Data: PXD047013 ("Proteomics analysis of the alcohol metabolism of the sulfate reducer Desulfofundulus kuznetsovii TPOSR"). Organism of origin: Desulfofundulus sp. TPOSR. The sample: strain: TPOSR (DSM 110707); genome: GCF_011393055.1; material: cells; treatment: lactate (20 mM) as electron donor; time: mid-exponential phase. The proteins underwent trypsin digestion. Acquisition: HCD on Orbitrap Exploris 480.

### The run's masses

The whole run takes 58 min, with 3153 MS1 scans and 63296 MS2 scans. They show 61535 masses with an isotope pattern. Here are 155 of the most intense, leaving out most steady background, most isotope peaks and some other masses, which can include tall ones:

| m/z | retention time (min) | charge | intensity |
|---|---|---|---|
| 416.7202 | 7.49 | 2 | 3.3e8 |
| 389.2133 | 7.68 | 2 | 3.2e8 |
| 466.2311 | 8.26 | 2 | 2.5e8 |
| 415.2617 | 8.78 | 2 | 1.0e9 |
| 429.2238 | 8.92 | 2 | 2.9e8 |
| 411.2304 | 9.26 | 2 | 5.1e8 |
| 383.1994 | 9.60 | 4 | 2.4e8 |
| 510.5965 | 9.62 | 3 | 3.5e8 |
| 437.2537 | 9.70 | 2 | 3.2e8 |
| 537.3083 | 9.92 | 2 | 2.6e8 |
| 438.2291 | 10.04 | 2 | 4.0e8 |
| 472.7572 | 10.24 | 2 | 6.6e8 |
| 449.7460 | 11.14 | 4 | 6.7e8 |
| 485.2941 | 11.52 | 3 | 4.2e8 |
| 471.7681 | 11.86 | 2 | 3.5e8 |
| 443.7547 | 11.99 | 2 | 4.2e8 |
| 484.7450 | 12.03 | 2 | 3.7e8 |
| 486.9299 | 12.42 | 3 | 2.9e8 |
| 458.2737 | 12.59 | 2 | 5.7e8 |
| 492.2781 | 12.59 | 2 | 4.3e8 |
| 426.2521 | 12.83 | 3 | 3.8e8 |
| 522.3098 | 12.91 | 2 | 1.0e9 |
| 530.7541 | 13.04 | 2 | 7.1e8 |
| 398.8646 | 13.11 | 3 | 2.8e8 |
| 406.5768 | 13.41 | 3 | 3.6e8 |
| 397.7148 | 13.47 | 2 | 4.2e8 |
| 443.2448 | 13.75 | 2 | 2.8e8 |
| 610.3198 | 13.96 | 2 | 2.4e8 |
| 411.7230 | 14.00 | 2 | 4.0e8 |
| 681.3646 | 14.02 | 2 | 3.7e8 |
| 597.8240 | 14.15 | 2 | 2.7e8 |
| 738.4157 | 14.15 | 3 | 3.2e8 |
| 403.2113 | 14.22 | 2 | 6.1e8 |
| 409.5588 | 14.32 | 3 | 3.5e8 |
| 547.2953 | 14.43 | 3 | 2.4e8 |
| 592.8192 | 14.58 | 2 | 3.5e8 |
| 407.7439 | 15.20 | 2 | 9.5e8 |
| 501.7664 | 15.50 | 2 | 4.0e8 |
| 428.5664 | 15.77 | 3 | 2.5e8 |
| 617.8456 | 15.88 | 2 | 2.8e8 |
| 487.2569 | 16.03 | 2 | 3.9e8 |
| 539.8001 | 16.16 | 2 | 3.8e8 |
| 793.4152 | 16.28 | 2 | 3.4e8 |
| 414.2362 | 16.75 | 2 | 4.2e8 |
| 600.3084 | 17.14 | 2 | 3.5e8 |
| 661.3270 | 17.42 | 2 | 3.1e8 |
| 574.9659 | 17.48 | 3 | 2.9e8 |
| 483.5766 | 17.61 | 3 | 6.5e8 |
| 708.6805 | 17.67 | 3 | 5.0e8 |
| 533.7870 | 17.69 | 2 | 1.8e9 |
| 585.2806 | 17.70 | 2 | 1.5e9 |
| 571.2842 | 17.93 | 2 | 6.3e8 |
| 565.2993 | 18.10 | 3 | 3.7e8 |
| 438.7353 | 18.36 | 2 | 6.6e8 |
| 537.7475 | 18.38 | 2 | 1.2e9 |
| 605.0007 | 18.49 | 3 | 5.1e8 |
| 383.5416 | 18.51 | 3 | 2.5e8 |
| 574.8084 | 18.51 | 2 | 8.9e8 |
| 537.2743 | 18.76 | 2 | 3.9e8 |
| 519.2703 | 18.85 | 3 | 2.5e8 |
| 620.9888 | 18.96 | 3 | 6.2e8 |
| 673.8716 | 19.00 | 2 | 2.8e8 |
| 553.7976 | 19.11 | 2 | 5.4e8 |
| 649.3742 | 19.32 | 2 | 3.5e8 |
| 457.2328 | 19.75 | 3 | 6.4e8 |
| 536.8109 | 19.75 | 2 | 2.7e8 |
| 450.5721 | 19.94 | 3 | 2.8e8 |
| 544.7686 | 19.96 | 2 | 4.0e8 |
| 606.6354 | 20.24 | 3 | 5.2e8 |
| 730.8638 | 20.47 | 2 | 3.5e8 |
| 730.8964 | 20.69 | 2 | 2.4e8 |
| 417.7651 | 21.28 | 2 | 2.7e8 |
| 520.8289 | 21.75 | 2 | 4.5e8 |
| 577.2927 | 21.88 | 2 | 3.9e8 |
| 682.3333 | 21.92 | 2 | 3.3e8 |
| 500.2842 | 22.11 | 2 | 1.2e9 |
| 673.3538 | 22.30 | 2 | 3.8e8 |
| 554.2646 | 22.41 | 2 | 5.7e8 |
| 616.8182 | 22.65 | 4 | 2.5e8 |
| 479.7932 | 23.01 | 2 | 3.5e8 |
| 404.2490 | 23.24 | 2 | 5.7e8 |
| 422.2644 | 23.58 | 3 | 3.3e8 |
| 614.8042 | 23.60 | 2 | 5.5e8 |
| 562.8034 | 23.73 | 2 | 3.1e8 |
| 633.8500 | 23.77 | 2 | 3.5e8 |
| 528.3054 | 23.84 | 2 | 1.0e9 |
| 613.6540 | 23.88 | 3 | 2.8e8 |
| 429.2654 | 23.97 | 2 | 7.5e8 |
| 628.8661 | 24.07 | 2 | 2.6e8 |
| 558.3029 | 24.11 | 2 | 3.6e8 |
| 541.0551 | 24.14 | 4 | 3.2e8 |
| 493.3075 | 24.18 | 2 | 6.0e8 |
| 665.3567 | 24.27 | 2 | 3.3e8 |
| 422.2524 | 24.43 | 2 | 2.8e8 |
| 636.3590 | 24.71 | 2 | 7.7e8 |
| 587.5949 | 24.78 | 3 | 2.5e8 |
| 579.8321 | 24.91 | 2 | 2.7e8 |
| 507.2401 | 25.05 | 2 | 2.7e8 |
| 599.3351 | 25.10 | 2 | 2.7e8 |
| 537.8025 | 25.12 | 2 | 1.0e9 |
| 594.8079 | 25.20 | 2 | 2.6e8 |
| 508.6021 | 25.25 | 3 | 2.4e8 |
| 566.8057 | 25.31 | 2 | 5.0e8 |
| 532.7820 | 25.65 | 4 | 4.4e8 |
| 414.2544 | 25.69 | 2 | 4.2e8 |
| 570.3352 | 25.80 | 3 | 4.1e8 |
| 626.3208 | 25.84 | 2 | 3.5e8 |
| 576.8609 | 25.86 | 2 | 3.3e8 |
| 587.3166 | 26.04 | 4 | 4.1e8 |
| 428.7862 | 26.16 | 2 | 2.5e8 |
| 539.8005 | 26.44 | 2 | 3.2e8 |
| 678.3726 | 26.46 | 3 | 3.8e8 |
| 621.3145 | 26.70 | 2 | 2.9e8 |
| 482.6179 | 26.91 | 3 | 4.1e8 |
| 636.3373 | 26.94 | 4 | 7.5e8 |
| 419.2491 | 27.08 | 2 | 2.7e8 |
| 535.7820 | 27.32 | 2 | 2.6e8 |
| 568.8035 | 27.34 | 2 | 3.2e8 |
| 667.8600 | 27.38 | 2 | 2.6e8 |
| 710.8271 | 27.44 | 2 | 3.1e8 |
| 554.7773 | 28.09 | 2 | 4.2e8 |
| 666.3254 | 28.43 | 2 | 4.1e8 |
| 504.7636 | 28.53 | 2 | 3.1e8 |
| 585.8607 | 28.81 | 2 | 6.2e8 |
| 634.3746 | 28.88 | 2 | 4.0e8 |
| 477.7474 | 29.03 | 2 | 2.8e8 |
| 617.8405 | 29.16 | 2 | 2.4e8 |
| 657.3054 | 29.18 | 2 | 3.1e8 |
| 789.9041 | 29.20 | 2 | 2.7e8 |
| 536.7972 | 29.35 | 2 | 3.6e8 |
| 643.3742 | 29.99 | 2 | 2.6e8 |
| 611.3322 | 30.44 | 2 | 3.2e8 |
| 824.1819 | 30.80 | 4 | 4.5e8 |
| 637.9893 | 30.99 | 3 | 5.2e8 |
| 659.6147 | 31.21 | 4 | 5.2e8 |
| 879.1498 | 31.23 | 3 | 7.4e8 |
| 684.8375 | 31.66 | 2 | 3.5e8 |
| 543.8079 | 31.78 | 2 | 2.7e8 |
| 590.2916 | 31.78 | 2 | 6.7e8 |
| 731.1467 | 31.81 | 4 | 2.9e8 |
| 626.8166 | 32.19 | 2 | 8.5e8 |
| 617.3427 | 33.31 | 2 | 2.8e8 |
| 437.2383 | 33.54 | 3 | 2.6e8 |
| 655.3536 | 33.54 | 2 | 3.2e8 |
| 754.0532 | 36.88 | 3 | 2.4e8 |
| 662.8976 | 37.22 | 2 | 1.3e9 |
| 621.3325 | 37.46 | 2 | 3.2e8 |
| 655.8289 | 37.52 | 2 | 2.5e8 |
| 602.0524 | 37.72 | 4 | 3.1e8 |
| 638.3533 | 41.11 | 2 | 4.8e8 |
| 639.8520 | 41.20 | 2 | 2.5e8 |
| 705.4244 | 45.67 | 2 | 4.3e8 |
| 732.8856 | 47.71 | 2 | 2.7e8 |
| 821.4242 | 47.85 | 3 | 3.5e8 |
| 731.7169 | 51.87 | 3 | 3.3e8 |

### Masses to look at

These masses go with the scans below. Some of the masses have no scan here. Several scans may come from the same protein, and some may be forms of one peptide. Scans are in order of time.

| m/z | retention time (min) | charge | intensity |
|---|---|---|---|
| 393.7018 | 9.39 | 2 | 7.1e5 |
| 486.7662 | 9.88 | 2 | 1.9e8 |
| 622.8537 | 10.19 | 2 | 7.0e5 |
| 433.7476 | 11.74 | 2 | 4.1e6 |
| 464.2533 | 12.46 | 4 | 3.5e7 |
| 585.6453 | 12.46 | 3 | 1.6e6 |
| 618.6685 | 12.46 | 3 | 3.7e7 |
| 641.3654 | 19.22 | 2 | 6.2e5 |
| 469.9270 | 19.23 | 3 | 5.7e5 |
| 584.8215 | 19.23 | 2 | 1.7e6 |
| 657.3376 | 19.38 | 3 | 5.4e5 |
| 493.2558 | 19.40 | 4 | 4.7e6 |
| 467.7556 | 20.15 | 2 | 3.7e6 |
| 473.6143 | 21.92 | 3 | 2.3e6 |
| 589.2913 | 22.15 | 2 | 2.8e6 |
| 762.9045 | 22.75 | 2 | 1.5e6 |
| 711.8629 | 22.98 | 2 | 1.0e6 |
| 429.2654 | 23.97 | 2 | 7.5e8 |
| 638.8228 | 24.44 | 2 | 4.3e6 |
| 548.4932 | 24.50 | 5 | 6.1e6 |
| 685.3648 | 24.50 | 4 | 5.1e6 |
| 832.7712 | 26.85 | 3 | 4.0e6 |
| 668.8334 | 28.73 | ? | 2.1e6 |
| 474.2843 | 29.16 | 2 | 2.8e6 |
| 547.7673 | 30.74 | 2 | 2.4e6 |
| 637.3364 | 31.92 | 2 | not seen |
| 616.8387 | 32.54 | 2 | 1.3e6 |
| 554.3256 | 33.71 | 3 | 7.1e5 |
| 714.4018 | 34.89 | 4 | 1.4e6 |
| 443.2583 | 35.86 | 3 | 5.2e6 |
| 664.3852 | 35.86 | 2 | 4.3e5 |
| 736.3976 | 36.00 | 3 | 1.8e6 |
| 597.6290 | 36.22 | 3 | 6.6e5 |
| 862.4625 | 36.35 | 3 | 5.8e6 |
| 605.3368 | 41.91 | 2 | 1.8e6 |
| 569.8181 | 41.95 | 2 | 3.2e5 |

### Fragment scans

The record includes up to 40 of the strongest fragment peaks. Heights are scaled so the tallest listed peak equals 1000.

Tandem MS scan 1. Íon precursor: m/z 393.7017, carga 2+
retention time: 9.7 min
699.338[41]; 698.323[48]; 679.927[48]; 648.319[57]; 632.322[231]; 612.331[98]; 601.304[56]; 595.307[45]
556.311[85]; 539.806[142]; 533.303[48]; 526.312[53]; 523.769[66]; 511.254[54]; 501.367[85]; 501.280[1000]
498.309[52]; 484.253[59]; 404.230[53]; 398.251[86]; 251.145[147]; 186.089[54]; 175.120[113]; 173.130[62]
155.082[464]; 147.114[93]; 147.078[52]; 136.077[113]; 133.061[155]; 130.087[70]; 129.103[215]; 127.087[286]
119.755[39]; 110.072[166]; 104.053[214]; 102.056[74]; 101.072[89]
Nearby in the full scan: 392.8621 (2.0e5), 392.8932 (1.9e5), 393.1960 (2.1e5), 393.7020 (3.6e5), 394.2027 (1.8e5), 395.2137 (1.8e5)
What each peak is: none
Sequence: no peptide assigned

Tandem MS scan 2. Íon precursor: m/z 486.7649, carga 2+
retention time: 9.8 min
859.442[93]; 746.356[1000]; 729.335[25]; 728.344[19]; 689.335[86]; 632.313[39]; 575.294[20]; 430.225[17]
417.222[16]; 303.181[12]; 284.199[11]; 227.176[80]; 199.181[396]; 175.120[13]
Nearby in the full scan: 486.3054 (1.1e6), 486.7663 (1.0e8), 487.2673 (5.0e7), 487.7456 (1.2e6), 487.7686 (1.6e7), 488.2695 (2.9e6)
What each peak is: a2 199.181, b2 227.176, y6 2+ 430.225, y5-H2O 728.344, y5-NH3 729.335, y5 746.356, y6 859.442
Sequence: IIWYYSK
Estimated confidence: weak, 50%
Source protein: S-layer homology domain-containing protein (SAMN02745219_01196, A0A1M6EHD3, Desulfofundulus thermosubterraneus), if the peptide is right

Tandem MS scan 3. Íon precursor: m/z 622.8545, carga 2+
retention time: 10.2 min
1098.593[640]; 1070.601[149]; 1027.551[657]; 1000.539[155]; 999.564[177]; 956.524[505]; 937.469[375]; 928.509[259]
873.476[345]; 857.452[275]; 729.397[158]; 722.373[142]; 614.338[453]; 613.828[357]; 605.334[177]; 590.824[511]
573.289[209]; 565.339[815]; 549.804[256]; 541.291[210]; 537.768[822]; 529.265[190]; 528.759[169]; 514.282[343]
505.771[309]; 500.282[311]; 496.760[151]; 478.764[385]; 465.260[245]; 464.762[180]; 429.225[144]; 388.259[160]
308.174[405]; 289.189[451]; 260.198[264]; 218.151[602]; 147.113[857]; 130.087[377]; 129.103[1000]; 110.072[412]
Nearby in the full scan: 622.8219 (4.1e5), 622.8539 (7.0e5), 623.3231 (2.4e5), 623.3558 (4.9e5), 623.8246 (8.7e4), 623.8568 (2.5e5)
What each peak is: y1-H2O 129.103, y1-NH3 130.087, y1 147.113, y2 218.151, y3 289.189, y4 388.259, b7 2+ 429.225, b8 2+ 478.764, b9-NH3 2+ 505.771, b9 2+ 514.282, b10-NH3 2+ 541.291, b10 2+ 549.804, y10 2+ 565.339, precursor-NH3 2+ 614.338, b6 729.397, b7 857.452, b8 956.524, a9 999.564, b9 1027.551, a10 1070.601, b10 1098.593
Sequence: DKSRLEQVAAK
Estimated confidence: strong, 95%
Source protein: Predicted amino acid dehydrogenase (SAMN02745219_02727, A0A1M6JXE3, Desulfofundulus thermosubterraneus)

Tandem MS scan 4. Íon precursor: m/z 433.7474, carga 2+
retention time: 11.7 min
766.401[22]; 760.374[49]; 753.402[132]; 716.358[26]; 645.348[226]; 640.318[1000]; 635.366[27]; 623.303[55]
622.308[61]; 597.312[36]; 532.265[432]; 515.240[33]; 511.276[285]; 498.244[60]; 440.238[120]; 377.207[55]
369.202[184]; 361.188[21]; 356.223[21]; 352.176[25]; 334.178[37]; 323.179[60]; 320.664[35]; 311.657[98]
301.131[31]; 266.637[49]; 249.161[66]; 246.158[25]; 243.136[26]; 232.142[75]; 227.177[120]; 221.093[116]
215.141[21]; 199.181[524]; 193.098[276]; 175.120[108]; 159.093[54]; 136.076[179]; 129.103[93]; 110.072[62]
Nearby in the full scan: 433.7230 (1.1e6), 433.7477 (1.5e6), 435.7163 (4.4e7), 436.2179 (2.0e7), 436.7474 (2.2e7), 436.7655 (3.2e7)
What each peak is: immonium H 110.072, y1 175.120, a2 199.181, int. LE-CO 215.141, b2 227.177, int. LE 243.136, y5-H2O 2+ 311.657, y5 2+ 320.664, b3 356.223, y6 2+ 377.207, y3 440.238, y4 511.276, y5-H2O 622.308, y5 640.318, y6 753.402
Sequence: LLEAHQR
Estimated confidence: very strong, 98%
Source protein: Cobaltochelatase CobN subunit (SAMN02745219_01178, A0A1M6EFF2, Desulfofundulus thermosubterraneus)

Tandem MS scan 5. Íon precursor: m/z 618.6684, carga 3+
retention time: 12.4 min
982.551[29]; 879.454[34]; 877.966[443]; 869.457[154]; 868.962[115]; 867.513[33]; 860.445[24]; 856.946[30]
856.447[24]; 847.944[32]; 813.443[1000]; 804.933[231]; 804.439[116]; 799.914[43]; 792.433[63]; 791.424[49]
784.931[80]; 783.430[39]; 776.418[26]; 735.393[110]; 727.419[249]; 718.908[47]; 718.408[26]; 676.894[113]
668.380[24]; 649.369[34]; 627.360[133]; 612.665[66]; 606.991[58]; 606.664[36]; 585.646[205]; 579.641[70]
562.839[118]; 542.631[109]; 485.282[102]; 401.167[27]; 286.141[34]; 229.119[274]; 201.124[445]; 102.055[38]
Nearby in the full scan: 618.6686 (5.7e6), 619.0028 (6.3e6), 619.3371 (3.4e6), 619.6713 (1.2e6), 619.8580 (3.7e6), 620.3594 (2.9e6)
What each peak is: immonium E 102.055, a2 201.124, b2 229.119, b3 286.141, b4 401.167, y15 3+ 542.631, y10 2+ 562.839, y16 3+ 585.646, precursor-H2O 3+ 612.665, y11 2+ 627.360, y12-NH3 2+ 668.380, y12 2+ 676.894, y13-H2O 2+ 718.408, y13-NH3 2+ 718.908, y13 2+ 727.419, y14-NH3 2+ 776.418, y14 2+ 784.931, y15-H2O 2+ 804.439, y15-NH3 2+ 804.933, y15 2+ 813.443, y8 867.513, y16-H2O 2+ 868.962, y16-NH3 2+ 869.457, y16 2+ 877.966
Sequence: VEGDTVETRPIAGTRPR
Estimated confidence: very strong, 99%
Source protein: Anthranilate synthase component 1 (SAMN02745219_02008, A0A1M6HGA7, Desulfofundulus thermosubterraneus)

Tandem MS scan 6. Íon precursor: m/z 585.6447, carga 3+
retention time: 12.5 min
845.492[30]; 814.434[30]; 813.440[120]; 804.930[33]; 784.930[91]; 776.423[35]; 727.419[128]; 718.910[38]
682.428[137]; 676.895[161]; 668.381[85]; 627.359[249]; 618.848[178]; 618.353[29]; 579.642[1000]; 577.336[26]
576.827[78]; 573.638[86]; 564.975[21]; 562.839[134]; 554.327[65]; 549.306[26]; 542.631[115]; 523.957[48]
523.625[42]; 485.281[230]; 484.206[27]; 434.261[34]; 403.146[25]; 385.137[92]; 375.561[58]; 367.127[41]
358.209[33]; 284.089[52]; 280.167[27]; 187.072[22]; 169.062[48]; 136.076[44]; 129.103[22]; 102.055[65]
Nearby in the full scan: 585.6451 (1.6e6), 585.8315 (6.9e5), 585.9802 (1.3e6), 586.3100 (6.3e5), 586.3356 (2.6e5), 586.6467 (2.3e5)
Relative to scan 5, the neutral mass is about 99.07 Da lighter. The two peak together, so the shorter may have broken off the longer in the ion source. Recurring here: scan 5's y10 2+, y11 2+, y12 2+, y13 2+, y14 2+, y15 2+ and y15 3+. Moved by the same mass: scan 5's b3 to 187.072 (b2 here).
What each peak is: a1 102.055, b2-H2O 169.062, b2 187.072, b3-H2O 284.089, b4-H2O 385.137, b4 403.146, y8 2+ 434.261, b5-H2O 484.206, y13 3+ 485.281, y14 3+ 523.625, y14 3+ isotope 523.957, y15 3+ 542.631, y10-NH3 2+ 554.327, y10 2+ 562.839, precursor-H2O 3+ 579.642, y11-H2O 2+ 618.353, y11-NH3 2+ 618.848, y11 2+ 627.359, y12-NH3 2+ 668.381, y12 2+ 676.895, y13-NH3 2+ 718.910, y13 2+ 727.419, y14-NH3 2+ 776.423, y14 2+ 784.930, y15-NH3 2+ 804.930, y15 2+ 813.440
Sequence: EGDTVETRPIAGTRPR
Estimated confidence: strong, 90%
Source protein: Anthranilate synthase component 1 (SAMN02745219_02008, A0A1M6HGA7, Desulfofundulus thermosubterraneus)

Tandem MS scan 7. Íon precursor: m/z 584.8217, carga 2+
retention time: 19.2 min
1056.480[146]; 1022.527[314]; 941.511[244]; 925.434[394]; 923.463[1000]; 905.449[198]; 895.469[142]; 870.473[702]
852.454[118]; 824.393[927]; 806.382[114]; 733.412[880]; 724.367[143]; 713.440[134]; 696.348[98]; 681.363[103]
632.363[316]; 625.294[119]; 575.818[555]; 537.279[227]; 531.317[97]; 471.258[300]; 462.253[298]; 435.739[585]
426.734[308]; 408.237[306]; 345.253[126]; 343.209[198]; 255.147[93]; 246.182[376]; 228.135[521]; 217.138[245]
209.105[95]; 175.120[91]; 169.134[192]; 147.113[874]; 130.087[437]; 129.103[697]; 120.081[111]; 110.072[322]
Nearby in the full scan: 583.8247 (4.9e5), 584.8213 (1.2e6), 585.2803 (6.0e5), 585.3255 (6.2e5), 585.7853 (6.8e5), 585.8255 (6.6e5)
What each peak is: immonium H 110.072, y1-H2O 129.103, y1-NH3 130.087, y1 147.113, int. AH 209.105, b3 228.135, y2 246.182, y3 345.253, y8-H2O 2+ 426.734, y8 2+ 435.739, y9-H2O 2+ 462.253, y9 2+ 471.258, y5 531.317, b6 537.279, precursor-H2O 2+ 575.818, y6 632.363, y7 733.412, b9-H2O 806.382, b9 824.393, y8-H2O 852.454, y8 870.473, a10 895.469, b10-H2O 905.449, b10 923.463, y9 941.511, b11 1022.527
Sequence: GGLAHTTGEVVK
Estimated confidence: very strong, 99%
Source protein: LAO/AO transport system kinase (SAMN02745219_00931, A0A1M6DIX7, Desulfofundulus thermosubterraneus)

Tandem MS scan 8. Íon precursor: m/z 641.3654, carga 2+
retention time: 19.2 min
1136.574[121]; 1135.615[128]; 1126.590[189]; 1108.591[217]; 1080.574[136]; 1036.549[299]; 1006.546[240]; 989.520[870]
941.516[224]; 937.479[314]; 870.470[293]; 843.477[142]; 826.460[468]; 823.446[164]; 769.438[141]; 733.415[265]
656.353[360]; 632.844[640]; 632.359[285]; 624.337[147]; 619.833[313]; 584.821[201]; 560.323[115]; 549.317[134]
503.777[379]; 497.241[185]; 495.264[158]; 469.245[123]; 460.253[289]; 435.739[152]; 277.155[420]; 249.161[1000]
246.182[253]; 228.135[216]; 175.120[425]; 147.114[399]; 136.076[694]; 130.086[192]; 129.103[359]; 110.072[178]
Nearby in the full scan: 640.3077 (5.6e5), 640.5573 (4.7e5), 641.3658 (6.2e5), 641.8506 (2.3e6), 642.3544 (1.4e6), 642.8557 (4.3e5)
Compared with scan 7, the neutral mass is about 113.09 Da heavier. The peaks in common include scan 7's y1, y2, y6, y7, y8, y8 2+ and y9. Moved by the same mass: scan 7's b9 to 937.479 (b10 here), b10 to 1036.549 (b11 here), b11 to 1135.615 (b12 here).
What each peak is: immonium H 110.072, y1-H2O 129.103, y1-NH3 130.086, y1 147.114, b3 228.135, y2 246.182, y8 2+ 435.739, b10 2+ 469.245, b6 549.317, y12 2+ 584.821, y6 632.359, precursor-NH3 2+ 632.844, y7 733.415, y8 870.470, b10 937.479, y9 941.516, b11 1036.549, b12 1135.615
Sequence: LGGLAHTTGEVVK
Estimated confidence: very strong, 99%
Source protein: LAO/AO transport system kinase (SAMN02745219_00931, A0A1M6DIX7, Desulfofundulus thermosubterraneus)

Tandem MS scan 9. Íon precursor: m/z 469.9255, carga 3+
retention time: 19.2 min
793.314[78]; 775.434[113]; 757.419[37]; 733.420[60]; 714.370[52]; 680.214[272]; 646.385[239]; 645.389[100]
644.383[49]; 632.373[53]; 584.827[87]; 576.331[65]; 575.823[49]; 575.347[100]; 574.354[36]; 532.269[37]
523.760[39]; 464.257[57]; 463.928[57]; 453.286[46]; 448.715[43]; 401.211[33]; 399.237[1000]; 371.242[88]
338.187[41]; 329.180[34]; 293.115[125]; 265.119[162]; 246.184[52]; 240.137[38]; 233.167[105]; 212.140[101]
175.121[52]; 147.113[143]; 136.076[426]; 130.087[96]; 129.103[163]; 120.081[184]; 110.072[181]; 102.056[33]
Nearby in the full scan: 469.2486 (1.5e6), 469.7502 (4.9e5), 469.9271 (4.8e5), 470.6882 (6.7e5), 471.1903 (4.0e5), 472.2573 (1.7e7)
What each peak is: immonium E 102.056, immonium H 110.072, y1-H2O 129.103, y1-NH3 130.087, y1 147.113, a3 212.140, b3 240.137, y2 246.184, b8-H2O 2+ 329.180, b8 2+ 338.187, precursor-H2O 3+ 463.928, precursor-NH3 3+ 464.257, b12 2+ 532.269, y12-H2O 2+ 575.823, y12 2+ 584.827, y6 632.373, y7 733.420
Sequence: GS(-h2o)LGGLAHTTGEVVK
Estimated confidence: very weak, 35%
Source protein: LAO/AO transport system kinase (SAMN02745219_00931, A0A1M6DIX7, Desulfofundulus thermosubterraneus), if the peptide is right

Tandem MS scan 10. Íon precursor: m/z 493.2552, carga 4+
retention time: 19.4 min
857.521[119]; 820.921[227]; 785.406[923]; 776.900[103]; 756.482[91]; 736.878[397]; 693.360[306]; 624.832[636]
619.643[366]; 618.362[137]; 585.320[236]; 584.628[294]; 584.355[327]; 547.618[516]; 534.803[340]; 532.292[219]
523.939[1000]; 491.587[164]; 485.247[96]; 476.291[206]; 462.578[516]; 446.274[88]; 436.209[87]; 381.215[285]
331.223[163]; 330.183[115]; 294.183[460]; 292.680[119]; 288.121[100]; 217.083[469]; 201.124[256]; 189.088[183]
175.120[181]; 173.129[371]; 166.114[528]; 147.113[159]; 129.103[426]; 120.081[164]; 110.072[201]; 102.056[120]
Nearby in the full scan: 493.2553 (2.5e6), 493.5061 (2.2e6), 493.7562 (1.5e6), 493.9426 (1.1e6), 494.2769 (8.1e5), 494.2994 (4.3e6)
What each peak is: immonium E 102.056, immonium H 110.072, y2 2+ 166.114, a2 173.129, y1 175.120, int. SE-CO 189.088, b2 201.124, int. SE 217.083, int. SEA 288.121, y2 331.223, y11 3+ 462.578, y12 3+ 491.587, y13 3+ 523.939, y8 2+ 532.292, y14 3+ 547.618, y16 3+ 619.643, y10 2+ 624.832, y11 2+ 693.360, y12 2+ 736.878, y13 2+ 785.406, y14 2+ 820.921
Sequence: LSEAPSHGQPIMIYDRR
Estimated confidence: very strong, 99%
Source protein: Sporulation initiation inhibitor protein Soj (SAMN02745219_00800, A0A1M6D308, Desulfofundulus thermosubterraneus)

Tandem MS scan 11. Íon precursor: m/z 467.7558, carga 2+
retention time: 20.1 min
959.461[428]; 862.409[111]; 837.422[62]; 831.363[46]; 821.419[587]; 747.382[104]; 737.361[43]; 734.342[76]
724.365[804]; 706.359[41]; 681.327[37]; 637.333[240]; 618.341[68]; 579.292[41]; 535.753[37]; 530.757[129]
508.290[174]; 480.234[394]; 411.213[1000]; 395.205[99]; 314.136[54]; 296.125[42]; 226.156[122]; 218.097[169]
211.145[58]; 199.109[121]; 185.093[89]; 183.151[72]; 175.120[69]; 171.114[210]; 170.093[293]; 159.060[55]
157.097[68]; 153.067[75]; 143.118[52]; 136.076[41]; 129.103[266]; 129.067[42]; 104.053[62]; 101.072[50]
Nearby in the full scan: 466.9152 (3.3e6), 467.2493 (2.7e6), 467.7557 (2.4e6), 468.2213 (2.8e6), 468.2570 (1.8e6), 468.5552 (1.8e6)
What each peak is: immonium Y 136.076, int. LG-CO 143.118, int. PS-CO 157.097, int. LG 171.114, y1 175.120, a2 183.151, int. PS 185.093, b2 211.145, int. PSE-H2O 296.125, int. PSE 314.136, y3 395.205, y7 2+ 411.213, y4 508.290, y5 637.333, y6-H2O 706.359, y6 724.365, y7 821.419
Sequence: IPSELGYR
Estimated confidence: very strong, 99%
Source protein: Heat-inducible transcription repressor HrcA (hrcA, A0A1M6AB94, Desulfofundulus thermosubterraneus)

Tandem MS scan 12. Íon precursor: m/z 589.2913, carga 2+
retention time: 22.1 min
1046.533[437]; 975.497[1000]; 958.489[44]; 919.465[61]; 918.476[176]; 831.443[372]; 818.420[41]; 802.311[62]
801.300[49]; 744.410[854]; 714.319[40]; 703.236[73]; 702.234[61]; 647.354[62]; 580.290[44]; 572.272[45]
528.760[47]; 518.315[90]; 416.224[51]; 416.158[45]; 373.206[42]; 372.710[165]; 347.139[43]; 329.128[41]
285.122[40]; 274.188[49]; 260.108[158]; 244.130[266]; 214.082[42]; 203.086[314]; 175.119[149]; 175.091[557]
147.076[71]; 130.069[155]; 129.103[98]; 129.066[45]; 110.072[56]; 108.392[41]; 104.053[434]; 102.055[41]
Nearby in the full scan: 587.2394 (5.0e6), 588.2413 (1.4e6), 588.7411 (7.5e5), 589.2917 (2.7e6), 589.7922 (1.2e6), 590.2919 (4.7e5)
What each peak is: immonium E 102.055, immonium M 104.053, int. AG 129.066, a2 175.091, y1 175.119, b2 203.086, b3 260.108, y2 274.188, b4-H2O 329.128, b4 347.139, y6 2+ 372.710, b5-H2O 416.158, y7 2+ 416.224, y4 518.315, precursor-H2O 2+ 580.290, y5 647.354, y6 744.410, y7 831.443, y8 918.476, y9 975.497, y10 1046.533
Sequence: MAGSSPEMLVR
Estimated confidence: very strong, 99%
Source protein: Anthranilate synthase component 1 (SAMN02745219_02008, A0A1M6HGA7, Desulfofundulus thermosubterraneus)

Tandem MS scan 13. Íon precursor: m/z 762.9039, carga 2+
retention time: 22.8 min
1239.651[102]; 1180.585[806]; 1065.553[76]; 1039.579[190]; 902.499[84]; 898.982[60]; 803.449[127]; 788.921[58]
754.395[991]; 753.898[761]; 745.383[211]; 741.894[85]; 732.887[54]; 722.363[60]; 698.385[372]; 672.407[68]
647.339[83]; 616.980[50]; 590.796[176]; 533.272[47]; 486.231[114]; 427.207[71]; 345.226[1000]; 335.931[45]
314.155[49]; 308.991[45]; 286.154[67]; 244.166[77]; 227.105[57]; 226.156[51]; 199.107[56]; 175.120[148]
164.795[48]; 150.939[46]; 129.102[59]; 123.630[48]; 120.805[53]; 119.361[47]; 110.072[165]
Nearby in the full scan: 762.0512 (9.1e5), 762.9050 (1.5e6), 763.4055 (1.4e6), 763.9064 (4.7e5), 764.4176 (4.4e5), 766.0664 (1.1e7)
What each peak is: immonium H 110.072, y1 175.120, b2 286.154, y3 345.226, b7 2+ 427.207, b4 486.231, b10 2+ 590.796, b11 2+ 647.339, y6 672.407, y12 2+ 698.385, b6 722.363, precursor-H2O 2+ 753.898, precursor-NH3 2+ 754.395, y7 803.449, y9 1039.579, b9 1065.553, b10 1180.585, y11 1239.651
Sequence: ERAEHVMLVDLGR
Estimated confidence: very strong, 99%
Source protein: Anthranilate synthase component 1 (SAMN02745219_02008, A0A1M6HGA7, Desulfofundulus thermosubterraneus)

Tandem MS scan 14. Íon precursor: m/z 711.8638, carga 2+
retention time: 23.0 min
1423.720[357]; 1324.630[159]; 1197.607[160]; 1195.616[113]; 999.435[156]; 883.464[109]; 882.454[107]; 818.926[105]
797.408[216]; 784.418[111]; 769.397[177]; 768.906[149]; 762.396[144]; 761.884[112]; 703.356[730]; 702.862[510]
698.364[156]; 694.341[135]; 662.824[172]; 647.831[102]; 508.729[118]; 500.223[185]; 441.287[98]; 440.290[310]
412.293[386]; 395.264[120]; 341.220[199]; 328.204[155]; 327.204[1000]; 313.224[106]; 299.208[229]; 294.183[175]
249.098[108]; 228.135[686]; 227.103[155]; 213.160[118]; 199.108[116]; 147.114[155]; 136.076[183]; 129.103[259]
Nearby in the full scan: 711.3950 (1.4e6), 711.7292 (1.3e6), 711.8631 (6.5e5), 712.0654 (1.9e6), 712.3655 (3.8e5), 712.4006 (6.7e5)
What each peak is: y1-H2O 129.103, y1 147.114, b2-NH3 249.098, y2 294.183, b9-NH3 2+ 500.223, b9 2+ 508.729, y11 2+ 647.831, precursor-H2O 2+ 702.862, precursor-NH3 2+ 703.356, b9-NH3 999.435
Sequence: QHNHEGLAELFK
Estimated confidence: moderate, 75%
Source protein: Predicted Fe-Mo cluster-binding protein, NifX family (SAMN02745219_02248, A0A1M6I8T3, Desulfofundulus thermosubterraneus), if the peptide is right

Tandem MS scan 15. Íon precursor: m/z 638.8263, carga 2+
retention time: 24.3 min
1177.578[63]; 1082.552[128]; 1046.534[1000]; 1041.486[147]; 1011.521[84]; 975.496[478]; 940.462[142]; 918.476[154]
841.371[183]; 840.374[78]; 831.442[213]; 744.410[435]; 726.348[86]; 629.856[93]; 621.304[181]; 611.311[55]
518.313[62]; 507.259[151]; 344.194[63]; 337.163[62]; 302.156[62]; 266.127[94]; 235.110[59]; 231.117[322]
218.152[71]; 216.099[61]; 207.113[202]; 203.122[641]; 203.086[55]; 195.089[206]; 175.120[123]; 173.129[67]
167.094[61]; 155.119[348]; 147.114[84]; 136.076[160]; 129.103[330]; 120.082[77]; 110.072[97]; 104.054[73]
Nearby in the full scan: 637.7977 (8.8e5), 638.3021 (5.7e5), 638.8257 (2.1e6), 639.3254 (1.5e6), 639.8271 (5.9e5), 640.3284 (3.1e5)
Relative to scan 12, this peptide measures about 99.07 Da heavier. Recurring here: that scan's y1, y4, y6, y7, y8, y9 and y10. Moved by the same mass: scan 12's b2 to 302.156 (b3 here).
What each peak is: immonium M 104.054, y1 175.120, int. MA 203.086, a2 203.122, int. AGS 216.099, b2 231.117, b3 302.156, y4 518.313, y6 744.410, y7 831.442, y8 918.476, y9 975.496, y10 1046.534, y11 1177.578
Sequence: VMAGSSPEMLVR
Estimated confidence: very strong, 99%
Source protein: Anthranilate synthase component 1 (SAMN02745219_02008, A0A1M6HGA7, Desulfofundulus thermosubterraneus)

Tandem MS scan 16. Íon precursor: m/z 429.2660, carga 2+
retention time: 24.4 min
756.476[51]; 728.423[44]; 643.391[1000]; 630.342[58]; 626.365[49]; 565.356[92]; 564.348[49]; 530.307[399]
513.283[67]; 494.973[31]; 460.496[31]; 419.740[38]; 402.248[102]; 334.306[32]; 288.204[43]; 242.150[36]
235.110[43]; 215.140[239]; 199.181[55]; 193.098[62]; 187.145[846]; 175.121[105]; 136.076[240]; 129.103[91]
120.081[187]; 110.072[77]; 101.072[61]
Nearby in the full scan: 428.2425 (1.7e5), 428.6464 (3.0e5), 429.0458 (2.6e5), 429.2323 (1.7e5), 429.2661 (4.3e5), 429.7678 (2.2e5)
What each peak is: immonium Q 101.072, y1 175.121, a2 187.145, b2 215.140, int. LQ 242.150, y4 402.248, y6-NH3 626.365, y6 643.391, y7 756.476
Sequence: TLQLVAGR
Estimated confidence: weak, 60%
Also possible: TLLQVAGR (very weak, 10%)
Two adjacent residues could be the other way round.
Source protein: Glycosyltransferase RgtA/B/C/D-like domain-containing protein (SAMN02745219_00851, A0A1M6D7E2, Desulfofundulus thermosubterraneus), if the peptide is right

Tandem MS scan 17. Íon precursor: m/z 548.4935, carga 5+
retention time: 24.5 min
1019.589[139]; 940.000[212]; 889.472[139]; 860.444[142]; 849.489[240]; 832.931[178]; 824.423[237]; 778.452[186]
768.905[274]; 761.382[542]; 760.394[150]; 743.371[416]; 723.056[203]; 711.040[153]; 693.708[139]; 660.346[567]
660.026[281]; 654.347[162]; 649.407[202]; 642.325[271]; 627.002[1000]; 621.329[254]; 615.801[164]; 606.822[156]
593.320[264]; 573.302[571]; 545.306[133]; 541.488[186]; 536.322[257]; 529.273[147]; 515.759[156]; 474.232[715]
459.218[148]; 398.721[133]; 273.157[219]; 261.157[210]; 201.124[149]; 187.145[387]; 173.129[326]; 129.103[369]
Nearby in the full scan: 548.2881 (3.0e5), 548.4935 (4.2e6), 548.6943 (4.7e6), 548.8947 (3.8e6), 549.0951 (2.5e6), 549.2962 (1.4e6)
What each peak is: y1-H2O 129.103, y2 261.157, y4 536.322, y15 3+ 593.320, y16 3+ 627.002, y5 649.407, y13-NH3 2+ 760.394, y13 2+ 768.905, y6 778.452, y14-NH3 2+ 824.423, y14 2+ 832.931, y7 849.489, b8 860.444, y15 2+ 889.472, y16 2+ 940.000, y9 1019.589
Sequence: SR(me)E(me)TVSTATLQHNHEGLAELFKNK
Estimated confidence: very weak, 35%
Source protein: Predicted Fe-Mo cluster-binding protein, NifX family (SAMN02745219_02248, A0A1M6I8T3, Desulfofundulus thermosubterraneus), if the peptide is right

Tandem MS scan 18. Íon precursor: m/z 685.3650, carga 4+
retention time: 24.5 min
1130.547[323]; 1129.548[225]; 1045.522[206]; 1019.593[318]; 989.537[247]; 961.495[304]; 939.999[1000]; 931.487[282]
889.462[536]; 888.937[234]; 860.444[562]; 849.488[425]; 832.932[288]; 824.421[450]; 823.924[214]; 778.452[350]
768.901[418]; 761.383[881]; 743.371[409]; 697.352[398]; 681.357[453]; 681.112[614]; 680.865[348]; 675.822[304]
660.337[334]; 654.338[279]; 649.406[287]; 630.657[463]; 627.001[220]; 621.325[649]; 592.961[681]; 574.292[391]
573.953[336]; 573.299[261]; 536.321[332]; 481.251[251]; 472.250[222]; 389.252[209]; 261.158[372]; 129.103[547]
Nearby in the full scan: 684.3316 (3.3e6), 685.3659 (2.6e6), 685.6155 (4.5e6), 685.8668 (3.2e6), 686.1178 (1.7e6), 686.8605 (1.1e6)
What each peak is: y1-H2O 129.103, y2 261.158, y3 389.252, b9-H2O 2+ 472.250, b9 2+ 481.251, y4 536.321, b15 3+ 573.953, b15 3+ isotope 574.292, b16 3+ 592.961, y16 3+ 627.001, b17 3+ 630.657, y5 649.406, b18 3+ 654.338, precursor-H2O 4+ 680.865, precursor-NH3 4+ 681.112, precursor-NH3 4+ isotope 681.357, b19 3+ 697.352, y13 2+ 768.901, y6 778.452, y14-H2O 2+ 823.924, y14-NH3 2+ 824.421, y14 2+ 832.932, y7 849.488, b8 860.444, b16 2+ 888.937, y16-NH3 2+ 931.487, y16 2+ 939.999, b9 961.495, y9 1019.593, b19 2+ 1045.522
Sequence: SR(me)E(me)TVSTATLQHNHEGLAELFKNK
Estimated confidence: moderate, 80%
Source protein: Predicted Fe-Mo cluster-binding protein, NifX family (SAMN02745219_02248, A0A1M6I8T3, Desulfofundulus thermosubterraneus), if the peptide is right

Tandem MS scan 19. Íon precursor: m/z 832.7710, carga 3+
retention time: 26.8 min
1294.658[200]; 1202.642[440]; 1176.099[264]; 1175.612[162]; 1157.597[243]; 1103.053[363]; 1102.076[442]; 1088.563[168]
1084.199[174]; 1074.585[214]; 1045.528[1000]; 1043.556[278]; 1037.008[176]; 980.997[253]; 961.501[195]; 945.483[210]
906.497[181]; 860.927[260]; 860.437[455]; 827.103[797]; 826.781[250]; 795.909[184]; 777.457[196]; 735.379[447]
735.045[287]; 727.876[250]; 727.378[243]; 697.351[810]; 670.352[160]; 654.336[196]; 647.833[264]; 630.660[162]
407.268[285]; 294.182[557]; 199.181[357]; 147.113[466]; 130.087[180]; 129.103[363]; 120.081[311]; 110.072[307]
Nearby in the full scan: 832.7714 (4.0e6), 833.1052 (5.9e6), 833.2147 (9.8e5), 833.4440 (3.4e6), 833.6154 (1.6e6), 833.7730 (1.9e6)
What each peak is: immonium H 110.072, immonium F 120.081, y1-H2O 129.103, y1-NH3 130.087, y1 147.113, y2 294.182, y3 407.268, y11 2+ 647.833, b12 2+ 670.352, b13 2+ 727.378, b13 2+ isotope 727.876, y7 777.457, b14 2+ 795.909, precursor-NH3 3+ 827.103, y8 906.497, b17 2+ 945.483, b9 961.501, b18 2+ 980.997, b19-NH3 2+ 1037.008, y9 1043.556, b19 2+ 1045.528, b10 1074.585, b20 2+ 1102.076, y10 1157.597, b11 1202.642, y11 1294.658
Sequence: SR(me)E(me)TVSTATLQHNHEGLAELFK
Estimated confidence: moderate, 80%
Source protein: Predicted Fe-Mo cluster-binding protein, NifX family (SAMN02745219_02248, A0A1M6I8T3, Desulfofundulus thermosubterraneus), if the peptide is right

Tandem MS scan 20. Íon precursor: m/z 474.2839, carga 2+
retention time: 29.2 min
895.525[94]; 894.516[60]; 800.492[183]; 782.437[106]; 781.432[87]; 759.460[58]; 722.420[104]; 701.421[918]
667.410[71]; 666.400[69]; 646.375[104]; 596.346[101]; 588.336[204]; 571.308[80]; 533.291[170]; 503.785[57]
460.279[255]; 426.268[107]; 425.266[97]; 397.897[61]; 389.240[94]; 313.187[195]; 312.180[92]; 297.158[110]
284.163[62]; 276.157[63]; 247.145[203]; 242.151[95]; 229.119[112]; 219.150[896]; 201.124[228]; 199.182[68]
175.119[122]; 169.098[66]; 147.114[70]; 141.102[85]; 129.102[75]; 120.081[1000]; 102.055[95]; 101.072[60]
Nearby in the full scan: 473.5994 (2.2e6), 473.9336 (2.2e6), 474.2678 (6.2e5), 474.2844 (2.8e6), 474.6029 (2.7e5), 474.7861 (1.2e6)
What each peak is: immonium Q 101.072, immonium E 102.055, immonium F 120.081, y1-H2O 129.102, y1 147.114, a2 219.150, int. LQ 242.151, b2 247.145, y2 276.157, int. LQA 313.187, y3 389.240, y4 460.279, y5-NH3 571.308, y5 588.336, y6 701.421, y7 800.492
Sequence: FVLQALEK
Estimated confidence: very strong, 99%
Source protein: Hydrogenase (GFC01_14075, A0A6N7ITF9, Desulfofundulus thermobenzoicus)

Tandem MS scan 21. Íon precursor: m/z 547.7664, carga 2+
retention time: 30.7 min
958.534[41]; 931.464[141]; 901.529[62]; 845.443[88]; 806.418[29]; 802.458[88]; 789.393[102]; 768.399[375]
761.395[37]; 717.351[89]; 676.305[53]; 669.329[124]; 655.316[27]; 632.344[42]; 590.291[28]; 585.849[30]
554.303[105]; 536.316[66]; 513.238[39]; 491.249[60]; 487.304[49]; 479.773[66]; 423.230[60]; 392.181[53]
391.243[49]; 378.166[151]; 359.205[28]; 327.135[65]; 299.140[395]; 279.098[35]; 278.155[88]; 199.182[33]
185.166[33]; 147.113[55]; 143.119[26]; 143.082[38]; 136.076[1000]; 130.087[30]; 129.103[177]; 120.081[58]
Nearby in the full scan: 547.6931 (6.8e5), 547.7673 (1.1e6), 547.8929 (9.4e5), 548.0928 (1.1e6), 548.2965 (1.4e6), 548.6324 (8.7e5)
What each peak is: y1-H2O 129.103, y1-NH3 130.087, immonium Y 136.076, y1 147.113, y2 278.155, int. DY 279.098, a2 299.140, b2 327.135, int. YVD 378.166, y3 391.243, int. DYL 392.181, int. VDYL 491.249, y4 554.303, y5 669.329, y6 768.399, y7 931.464
Sequence: YYVDYLMK
Estimated confidence: very strong, 99%
Source protein: Heat-inducible transcription repressor HrcA (hrcA, A0A1M6AB94, Desulfofundulus thermosubterraneus)
Likely co-fragmented peptide: RPDGSYIKFDENAAVIIKDDKSPR, 5+, precursor 547.69. Ions: y3 359.205, y4 487.304, b6 676.305, y6 717.351, b7 789.393, y8 958.534

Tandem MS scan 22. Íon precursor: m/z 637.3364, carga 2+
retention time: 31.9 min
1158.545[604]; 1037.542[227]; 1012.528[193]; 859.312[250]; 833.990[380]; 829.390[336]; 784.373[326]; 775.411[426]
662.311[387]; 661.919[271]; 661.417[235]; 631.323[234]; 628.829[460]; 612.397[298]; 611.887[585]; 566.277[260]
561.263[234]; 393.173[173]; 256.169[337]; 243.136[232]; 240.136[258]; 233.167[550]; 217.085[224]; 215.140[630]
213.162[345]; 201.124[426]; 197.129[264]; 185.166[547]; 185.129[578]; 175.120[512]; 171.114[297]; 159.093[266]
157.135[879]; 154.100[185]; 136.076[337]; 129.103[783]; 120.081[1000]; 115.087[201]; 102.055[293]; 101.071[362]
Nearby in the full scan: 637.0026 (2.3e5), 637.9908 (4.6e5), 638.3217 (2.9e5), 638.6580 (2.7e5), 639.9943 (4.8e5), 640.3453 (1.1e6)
What each peak is: none
Sequence: unassigned

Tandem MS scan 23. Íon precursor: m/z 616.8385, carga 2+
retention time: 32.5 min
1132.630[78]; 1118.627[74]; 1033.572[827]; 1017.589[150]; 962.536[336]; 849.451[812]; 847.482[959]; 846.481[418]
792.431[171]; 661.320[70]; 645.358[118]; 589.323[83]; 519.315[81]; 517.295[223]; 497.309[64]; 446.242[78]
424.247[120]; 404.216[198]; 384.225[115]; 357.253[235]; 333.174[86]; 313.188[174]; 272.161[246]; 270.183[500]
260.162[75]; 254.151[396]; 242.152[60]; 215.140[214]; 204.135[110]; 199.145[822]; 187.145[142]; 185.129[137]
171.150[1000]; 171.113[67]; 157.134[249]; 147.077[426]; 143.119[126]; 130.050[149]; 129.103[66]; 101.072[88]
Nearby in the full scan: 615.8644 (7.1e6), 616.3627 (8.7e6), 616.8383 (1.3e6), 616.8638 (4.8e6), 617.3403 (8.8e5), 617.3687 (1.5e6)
What each peak is: immonium Q 101.072, y1-NH3 130.050, y1 147.077, a2 157.134, b2 185.129, y2-H2O 242.152, y2 260.162, b3 313.188, b4 384.225, b5 497.309, y7 849.451
Sequence: AIQALQQYGLQ
Estimated confidence: very strong, 99%
Source protein: Predicted Fe-Mo cluster-binding protein, NifX family (SAMN02745219_02248, A0A1M6I8T3, Desulfofundulus thermosubterraneus)

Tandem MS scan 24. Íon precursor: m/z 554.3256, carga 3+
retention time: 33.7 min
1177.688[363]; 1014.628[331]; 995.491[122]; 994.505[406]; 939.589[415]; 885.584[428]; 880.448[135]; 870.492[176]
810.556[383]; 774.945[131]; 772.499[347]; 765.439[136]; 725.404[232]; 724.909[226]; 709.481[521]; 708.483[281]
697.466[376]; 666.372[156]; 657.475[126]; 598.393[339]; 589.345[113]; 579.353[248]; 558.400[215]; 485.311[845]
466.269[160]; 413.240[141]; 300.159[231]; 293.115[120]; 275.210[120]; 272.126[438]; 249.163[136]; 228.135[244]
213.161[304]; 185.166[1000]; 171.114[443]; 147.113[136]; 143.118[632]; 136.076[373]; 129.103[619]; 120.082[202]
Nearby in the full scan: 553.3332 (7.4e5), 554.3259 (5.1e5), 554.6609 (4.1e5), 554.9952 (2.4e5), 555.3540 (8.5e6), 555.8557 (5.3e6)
What each peak is: y1-H2O 129.103, immonium Y 136.076, y1 147.113, a2 185.166, b2 213.161, int. VGD 272.126, y2 275.210, b5-H2O 466.269, y5 558.400, y10 2+ 589.345, y6 657.475, y13 2+ 724.909, y14-H2O 2+ 765.439, y7 772.499, y8 885.584, y9 1014.628, y10 1177.688
Sequence: LVGDVYELDVLAVKK
Estimated confidence: very strong, 99%
Source protein: S-layer homology domain-containing protein (SAMN02745219_01196, A0A1M6EHD3, Desulfofundulus thermosubterraneus)

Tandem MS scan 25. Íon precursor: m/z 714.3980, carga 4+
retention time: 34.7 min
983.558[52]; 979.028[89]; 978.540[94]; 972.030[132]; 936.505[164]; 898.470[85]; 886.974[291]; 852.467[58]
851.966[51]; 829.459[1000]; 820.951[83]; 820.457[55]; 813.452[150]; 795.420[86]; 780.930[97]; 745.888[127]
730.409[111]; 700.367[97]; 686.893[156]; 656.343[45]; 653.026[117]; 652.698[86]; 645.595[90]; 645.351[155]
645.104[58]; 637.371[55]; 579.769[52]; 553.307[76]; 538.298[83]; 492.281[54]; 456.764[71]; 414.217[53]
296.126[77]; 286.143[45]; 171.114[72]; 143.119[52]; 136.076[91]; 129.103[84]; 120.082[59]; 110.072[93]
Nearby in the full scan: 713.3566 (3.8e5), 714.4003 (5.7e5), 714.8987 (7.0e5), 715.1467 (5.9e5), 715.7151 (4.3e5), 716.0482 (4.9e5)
What each peak is: immonium F 120.082, int. GI-CO 143.119, int. GI 171.114, int. AVD 286.143, b9 2+ 456.764, b10 2+ 492.281, y16 3+ 553.307, y13 2+ 686.893, b7 700.367, y14 2+ 730.409, y15 2+ 780.930, b8 813.452, y16-H2O 2+ 820.457, y16-NH3 2+ 820.951, y16 2+ 829.459, y17 2+ 886.974, y18 2+ 936.505, y19 2+ 972.030, b10 983.558
Sequence: QKGETVGIVAVDPTSPFTGGALLGDRIR
Estimated confidence: strong, 90%
Source protein: LAO/AO transport system kinase (SAMN02745219_00931, A0A1M6DIX7, Desulfofundulus thermosubterraneus)

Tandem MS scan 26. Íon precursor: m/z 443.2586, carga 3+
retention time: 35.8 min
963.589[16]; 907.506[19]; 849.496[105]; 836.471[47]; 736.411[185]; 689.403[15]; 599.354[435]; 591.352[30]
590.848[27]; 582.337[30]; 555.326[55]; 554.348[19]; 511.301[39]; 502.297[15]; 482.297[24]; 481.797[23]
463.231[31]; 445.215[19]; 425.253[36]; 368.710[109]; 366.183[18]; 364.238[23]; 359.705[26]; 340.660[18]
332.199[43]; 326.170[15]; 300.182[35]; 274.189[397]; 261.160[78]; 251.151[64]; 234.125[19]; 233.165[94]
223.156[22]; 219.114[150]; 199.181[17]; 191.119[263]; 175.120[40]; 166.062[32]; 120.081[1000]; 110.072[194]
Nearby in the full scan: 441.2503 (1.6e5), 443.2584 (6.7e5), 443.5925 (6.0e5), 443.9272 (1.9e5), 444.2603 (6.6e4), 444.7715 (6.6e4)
What each peak is: immonium H 110.072, immonium F 120.081, y1 175.120, a2 191.119, b2 219.114, int. IH-CO 223.156, int. FI-CO 233.165, int. IH 251.151, int. FI 261.160, y2 274.189, y5 2+ 300.182, int. PLD 326.170, int. AFI 332.199, y6-H2O 2+ 359.705, int. IIH 364.238, b3 366.183, y6 2+ 368.710, y7 2+ 425.253, int. HPLD 463.231, y8 2+ 481.797, y8 2+ isotope 482.297, y4 502.297, int. FIIH 511.301, y9 2+ 555.326, y10-NH3 2+ 582.337, y10 2+ 590.848, y10 2+ isotope 591.352, y5 599.354, y6 736.411, y7 849.496
Sequence: FAFIIHPLDVR
Estimated confidence: very strong, 99%
Source protein: Predicted amino acid dehydrogenase (SAMN02745219_02727, A0A1M6JXE3, Desulfofundulus thermosubterraneus)

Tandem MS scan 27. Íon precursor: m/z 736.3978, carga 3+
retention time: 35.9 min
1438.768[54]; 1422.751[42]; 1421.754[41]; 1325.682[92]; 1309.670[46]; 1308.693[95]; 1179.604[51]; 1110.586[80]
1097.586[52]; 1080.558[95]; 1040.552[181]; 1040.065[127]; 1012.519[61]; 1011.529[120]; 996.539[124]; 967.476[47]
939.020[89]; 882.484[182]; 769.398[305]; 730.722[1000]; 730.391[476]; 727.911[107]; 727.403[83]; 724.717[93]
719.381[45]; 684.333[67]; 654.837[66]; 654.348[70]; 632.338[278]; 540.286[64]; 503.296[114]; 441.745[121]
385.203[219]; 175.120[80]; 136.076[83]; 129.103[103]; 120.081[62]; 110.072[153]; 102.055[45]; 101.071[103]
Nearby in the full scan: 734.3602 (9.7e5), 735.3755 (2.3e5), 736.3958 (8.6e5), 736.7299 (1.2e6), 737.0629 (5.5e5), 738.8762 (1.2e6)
What each peak is: a1 101.071, immonium E 102.055, immonium H 110.072, y1 175.120, y6 2+ 385.203, y7 2+ 441.745, y4 503.296, b9-H2O 2+ 540.286, y5 632.338, b11-H2O 2+ 654.348, b11-NH3 2+ 654.837, b6-NH3 684.333, precursor-H2O 3+ 730.391, precursor-NH3 3+ 730.722, y6 769.398, y7 882.484, y15 2+ 939.020, b8-NH3 967.476, y16 2+ 996.539, y8 1011.529, y17 2+ 1040.065, b9-NH3 1080.558, b9 1097.586, y9 1110.586, b11 1325.682, b12-NH3 1421.754, b12-NH3 isotope 1422.751, b12 1438.768
Sequence: QSDLTRPWLVEIHEQLSR
Estimated confidence: very strong, 99%
Source protein: ABC transporter ATP-binding protein (SAMN02745219_01112, A0A1M6E5T2, Desulfofundulus thermosubterraneus)

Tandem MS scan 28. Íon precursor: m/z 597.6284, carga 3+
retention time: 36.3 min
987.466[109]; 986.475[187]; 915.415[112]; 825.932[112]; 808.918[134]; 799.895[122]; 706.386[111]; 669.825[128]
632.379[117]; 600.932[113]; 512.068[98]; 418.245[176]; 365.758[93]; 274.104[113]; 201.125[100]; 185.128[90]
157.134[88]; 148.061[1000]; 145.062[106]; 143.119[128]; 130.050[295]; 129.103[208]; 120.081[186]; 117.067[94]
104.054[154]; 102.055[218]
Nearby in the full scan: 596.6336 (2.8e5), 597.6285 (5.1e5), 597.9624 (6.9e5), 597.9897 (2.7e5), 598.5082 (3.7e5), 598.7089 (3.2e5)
What each peak is: immonium E 102.055, immonium M 104.054, a2 117.067, y1-H2O 130.050, b2 145.062, y1 148.061, int. LA-CO 157.134, int. LA 185.128, b3 274.104
Sequence: GSEVYHELAKEVMGIE
Estimated confidence: strong, 90%
Source protein: Sporulation initiation inhibitor protein Soj (SAMN02745219_00800, A0A1M6D308, Desulfofundulus thermosubterraneus)

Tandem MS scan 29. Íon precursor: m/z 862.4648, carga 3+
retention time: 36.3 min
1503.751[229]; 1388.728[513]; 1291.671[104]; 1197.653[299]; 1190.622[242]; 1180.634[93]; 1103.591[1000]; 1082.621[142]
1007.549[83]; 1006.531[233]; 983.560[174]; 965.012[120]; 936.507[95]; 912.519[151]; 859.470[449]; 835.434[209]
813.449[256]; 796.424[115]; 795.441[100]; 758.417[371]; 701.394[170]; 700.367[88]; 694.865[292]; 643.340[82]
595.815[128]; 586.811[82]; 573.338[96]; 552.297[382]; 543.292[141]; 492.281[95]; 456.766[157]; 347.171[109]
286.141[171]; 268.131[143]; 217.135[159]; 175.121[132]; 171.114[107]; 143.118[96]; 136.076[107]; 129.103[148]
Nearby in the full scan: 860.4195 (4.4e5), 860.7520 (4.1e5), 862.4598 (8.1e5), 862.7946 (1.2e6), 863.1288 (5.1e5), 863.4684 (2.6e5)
Compared with scan 25, this peptide measures about 269.19 Da lighter. Recurring here: that scan's b7, b8, b9 2+, b10 and b10 2+. Shifted by that mass, divided by the ion's charge: that scan's y13 2+ to 552.297 (y11 2+ here), y14 2+ to 595.815 (y12 2+ here), y16 2+ to 694.865 (y14 2+ here).
What each peak is: int. GI-CO 143.118, int. GI 171.114, y1 175.121, int. AVD 286.141, y3 347.171, b9 2+ 456.766, b10 2+ 492.281, y11-H2O 2+ 543.292, y11 2+ 552.297, y5 573.338, y12-H2O 2+ 586.811, y12 2+ 595.815, b6 643.340, y14 2+ 694.865, b7 700.367, y7 701.394, y8 758.417, b8-H2O 795.441, b8-NH3 796.424, b8 813.449, y9 859.470, b9 912.519, b10 983.560, y10 1006.531, b11 1082.621, y11 1103.591, b12-NH3 1180.634, y12 1190.622, b12 1197.653, y13 1291.671, y14 1388.728, y15 1503.751
Sequence: QKGETVGIVAVDPTSPFTGGALLGDR
Estimated confidence: very strong, 99%
Source protein: LAO/AO transport system kinase (SAMN02745219_00931, A0A1M6DIX7, Desulfofundulus thermosubterraneus)

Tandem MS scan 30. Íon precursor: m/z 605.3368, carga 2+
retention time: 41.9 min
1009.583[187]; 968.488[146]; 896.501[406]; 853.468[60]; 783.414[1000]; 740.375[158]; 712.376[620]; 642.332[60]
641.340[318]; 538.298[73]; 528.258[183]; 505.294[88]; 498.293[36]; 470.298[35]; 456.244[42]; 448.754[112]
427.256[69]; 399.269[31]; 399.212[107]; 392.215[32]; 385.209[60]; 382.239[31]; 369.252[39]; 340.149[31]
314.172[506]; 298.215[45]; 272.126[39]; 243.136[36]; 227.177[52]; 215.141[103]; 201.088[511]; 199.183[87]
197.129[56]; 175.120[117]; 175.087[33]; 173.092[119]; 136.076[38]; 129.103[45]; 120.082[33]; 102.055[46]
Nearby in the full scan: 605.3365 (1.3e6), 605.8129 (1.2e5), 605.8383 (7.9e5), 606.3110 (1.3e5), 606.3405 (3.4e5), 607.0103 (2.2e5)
What each peak is: immonium E 102.055, a2 173.092, y1 175.120, int. LL-CO 199.183, b2 201.088, int. EL-CO 215.141, int. LL 227.177, int. EL 243.136, int. LLA 298.215, b3 314.172, int. LLAA 369.252, int. AAIE 385.209, y7 2+ 392.215, y3 399.212, b4 427.256, y8 2+ 448.754, a5 470.298, b5 498.293, y9 2+ 505.294, y4 528.258, y5 641.340, y6 712.376, y7 783.414, y8 896.501, y9 1009.583
Sequence: AELLAAIESHR
Estimated confidence: very strong, 99%
Source protein: LAO/AO transport system kinase (SAMN02745219_00931, A0A1M6DIX7, Desulfofundulus thermosubterraneus)

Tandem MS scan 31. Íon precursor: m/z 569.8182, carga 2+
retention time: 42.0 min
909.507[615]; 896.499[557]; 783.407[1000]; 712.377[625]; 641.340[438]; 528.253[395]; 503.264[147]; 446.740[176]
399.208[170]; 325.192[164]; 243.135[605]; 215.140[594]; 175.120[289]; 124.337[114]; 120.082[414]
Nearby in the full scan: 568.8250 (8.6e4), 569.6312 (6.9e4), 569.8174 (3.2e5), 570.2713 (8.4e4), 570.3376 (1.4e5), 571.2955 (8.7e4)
Relative to scan 30, the neutral mass is about 71.04 Da lighter. Recurring here: scan 30's y1, y3, y4, y5, y6, y7 and y8. Moved by the same mass: that scan's b3 to 243.135 (b2 here).
What each peak is: y1 175.120, a2 215.140, b2 243.135, y3 399.208, y4 528.253, y5 641.340, y6 712.377, y7 783.407, y8 896.499
Sequence: ELLAAIESHR
Estimated confidence: very strong, 99%
Source protein: LAO/AO transport system kinase (SAMN02745219_00931, A0A1M6DIX7, Desulfofundulus thermosubterraneus)

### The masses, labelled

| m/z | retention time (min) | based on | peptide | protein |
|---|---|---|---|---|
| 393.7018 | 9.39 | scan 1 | not assigned | - |
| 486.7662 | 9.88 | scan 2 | IIWYYSK (uncertain) | S-layer homology domain-containing protein (A0A1M6EHD3), if the peptide is right |
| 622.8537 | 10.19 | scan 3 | DKSRLEQVAAK | Predicted amino acid dehydrogenase (A0A1M6JXE3) |
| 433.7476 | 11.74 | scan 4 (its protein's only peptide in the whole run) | LLEAHQR | Cobaltochelatase CobN subunit (A0A1M6EFF2) (rests on one peptide) |
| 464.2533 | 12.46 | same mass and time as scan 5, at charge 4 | VEGDTVETRPIAGTRPR | Anthranilate synthase component 1 (A0A1M6HGA7) |
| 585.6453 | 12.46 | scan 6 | EGDTVETRPIAGTRPR | Anthranilate synthase component 1 (A0A1M6HGA7) |
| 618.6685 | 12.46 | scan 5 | VEGDTVETRPIAGTRPR | Anthranilate synthase component 1 (A0A1M6HGA7) |
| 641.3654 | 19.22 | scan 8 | LGGLAHTTGEVVK | LAO/AO transport system kinase (A0A1M6DIX7) |
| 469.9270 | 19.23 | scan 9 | GS(-h2o)LGGLAHTTGEVVK (only a guess) | LAO/AO transport system kinase (A0A1M6DIX7), if the peptide is right |
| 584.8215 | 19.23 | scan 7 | GGLAHTTGEVVK | LAO/AO transport system kinase (A0A1M6DIX7) |
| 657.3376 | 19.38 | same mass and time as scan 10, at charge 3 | LSEAPSHGQPIMIYDRR | Sporulation initiation inhibitor protein Soj (A0A1M6D308) |
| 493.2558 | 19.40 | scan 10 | LSEAPSHGQPIMIYDRR | Sporulation initiation inhibitor protein Soj (A0A1M6D308) |
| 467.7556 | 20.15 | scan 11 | IPSELGYR | hrcA |
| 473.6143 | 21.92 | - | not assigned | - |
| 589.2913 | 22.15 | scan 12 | MAGSSPEMLVR | Anthranilate synthase component 1 (A0A1M6HGA7) |
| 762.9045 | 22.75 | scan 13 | ERAEHVMLVDLGR | Anthranilate synthase component 1 (A0A1M6HGA7) |
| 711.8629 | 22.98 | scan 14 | QHNHEGLAELFK (uncertain) | Predicted Fe-Mo cluster-binding protein, NifX family (A0A1M6I8T3), if the peptide is right |
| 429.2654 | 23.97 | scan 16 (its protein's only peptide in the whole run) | TLQLVAGR (uncertain) | Glycosyltransferase RgtA/B/C/D-like domain-containing protein (A0A1M6D7E2), if the peptide is right (rests on one peptide) |
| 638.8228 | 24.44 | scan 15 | VMAGSSPEMLVR | Anthranilate synthase component 1 (A0A1M6HGA7) |
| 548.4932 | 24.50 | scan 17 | SR(me)E(me)TVSTATLQHNHEGLAELFKNK (only a guess) | Predicted Fe-Mo cluster-binding protein, NifX family (A0A1M6I8T3), if the peptide is right |
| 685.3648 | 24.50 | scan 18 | SR(me)E(me)TVSTATLQHNHEGLAELFKNK (uncertain) | Predicted Fe-Mo cluster-binding protein, NifX family (A0A1M6I8T3), if the peptide is right |
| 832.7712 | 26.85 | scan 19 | SR(me)E(me)TVSTATLQHNHEGLAELFK (uncertain) | Predicted Fe-Mo cluster-binding protein, NifX family (A0A1M6I8T3), if the peptide is right |
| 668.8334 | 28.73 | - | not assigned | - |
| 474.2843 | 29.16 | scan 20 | FVLQALEK | Hydrogenase (A0A6N7ITF9) |
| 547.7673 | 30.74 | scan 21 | YYVDYLMK | hrcA |
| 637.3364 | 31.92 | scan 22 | not assigned | - |
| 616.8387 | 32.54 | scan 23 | AIQALQQYGLQ | Predicted Fe-Mo cluster-binding protein, NifX family (A0A1M6I8T3) |
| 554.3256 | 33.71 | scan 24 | LVGDVYELDVLAVKK | S-layer homology domain-containing protein (A0A1M6EHD3) |
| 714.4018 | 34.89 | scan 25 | QKGETVGIVAVDPTSPFTGGALLGDRIR | LAO/AO transport system kinase (A0A1M6DIX7) |
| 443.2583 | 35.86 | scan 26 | FAFIIHPLDVR | Predicted amino acid dehydrogenase (A0A1M6JXE3) |
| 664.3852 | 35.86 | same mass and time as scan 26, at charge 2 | FAFIIHPLDVR | Predicted amino acid dehydrogenase (A0A1M6JXE3) |
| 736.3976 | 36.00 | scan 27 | QSDLTRPWLVEIHEQLSR | ABC transporter ATP-binding protein (A0A1M6E5T2) |
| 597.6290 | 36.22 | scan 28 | GSEVYHELAKEVMGIE | Sporulation initiation inhibitor protein Soj (A0A1M6D308) |
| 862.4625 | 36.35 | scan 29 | QKGETVGIVAVDPTSPFTGGALLGDR | LAO/AO transport system kinase (A0A1M6DIX7) |
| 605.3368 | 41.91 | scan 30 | AELLAAIESHR | LAO/AO transport system kinase (A0A1M6DIX7) |
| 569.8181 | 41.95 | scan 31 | ELLAAIESHR | LAO/AO transport system kinase (A0A1M6DIX7) |

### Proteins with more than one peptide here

- Scans 3 and 26: 2 peptides of Predicted amino acid dehydrogenase (SAMN02745219_02727, A0A1M6JXE3, Desulfofundulus thermosubterraneus). These scans cover residues 4-14 and 182-192 of its 369 residues.
- Scans 5, 6, 12, 13 and 15: 5 peptides of Anthranilate synthase component 1 (SAMN02745219_02008, A0A1M6HGA7, Desulfofundulus thermosubterraneus). These scans cover residues 344-372 and 392-404 of its 550 residues.
- Scans 7, 8, 25, 29, 30 and 31: 6 peptides of LAO/AO transport system kinase (SAMN02745219_00931, A0A1M6DIX7, Desulfofundulus thermosubterraneus). These scans cover residues 134-161, 182-194 and 297-307 of its 398 residues. Scan 9 may belong here too.
- Scans 10 and 28: 2 peptides of Sporulation initiation inhibitor protein Soj (SAMN02745219_00800, A0A1M6D308, Desulfofundulus thermosubterraneus). These scans cover residues 219-235 and 238-253 of its 253 residues.
- Scans 11 and 21: 2 peptides of Heat-inducible transcription repressor HrcA (hrcA, A0A1M6AB94, Desulfofundulus thermosubterraneus). These scans cover residues 66-81 of its 348 residues.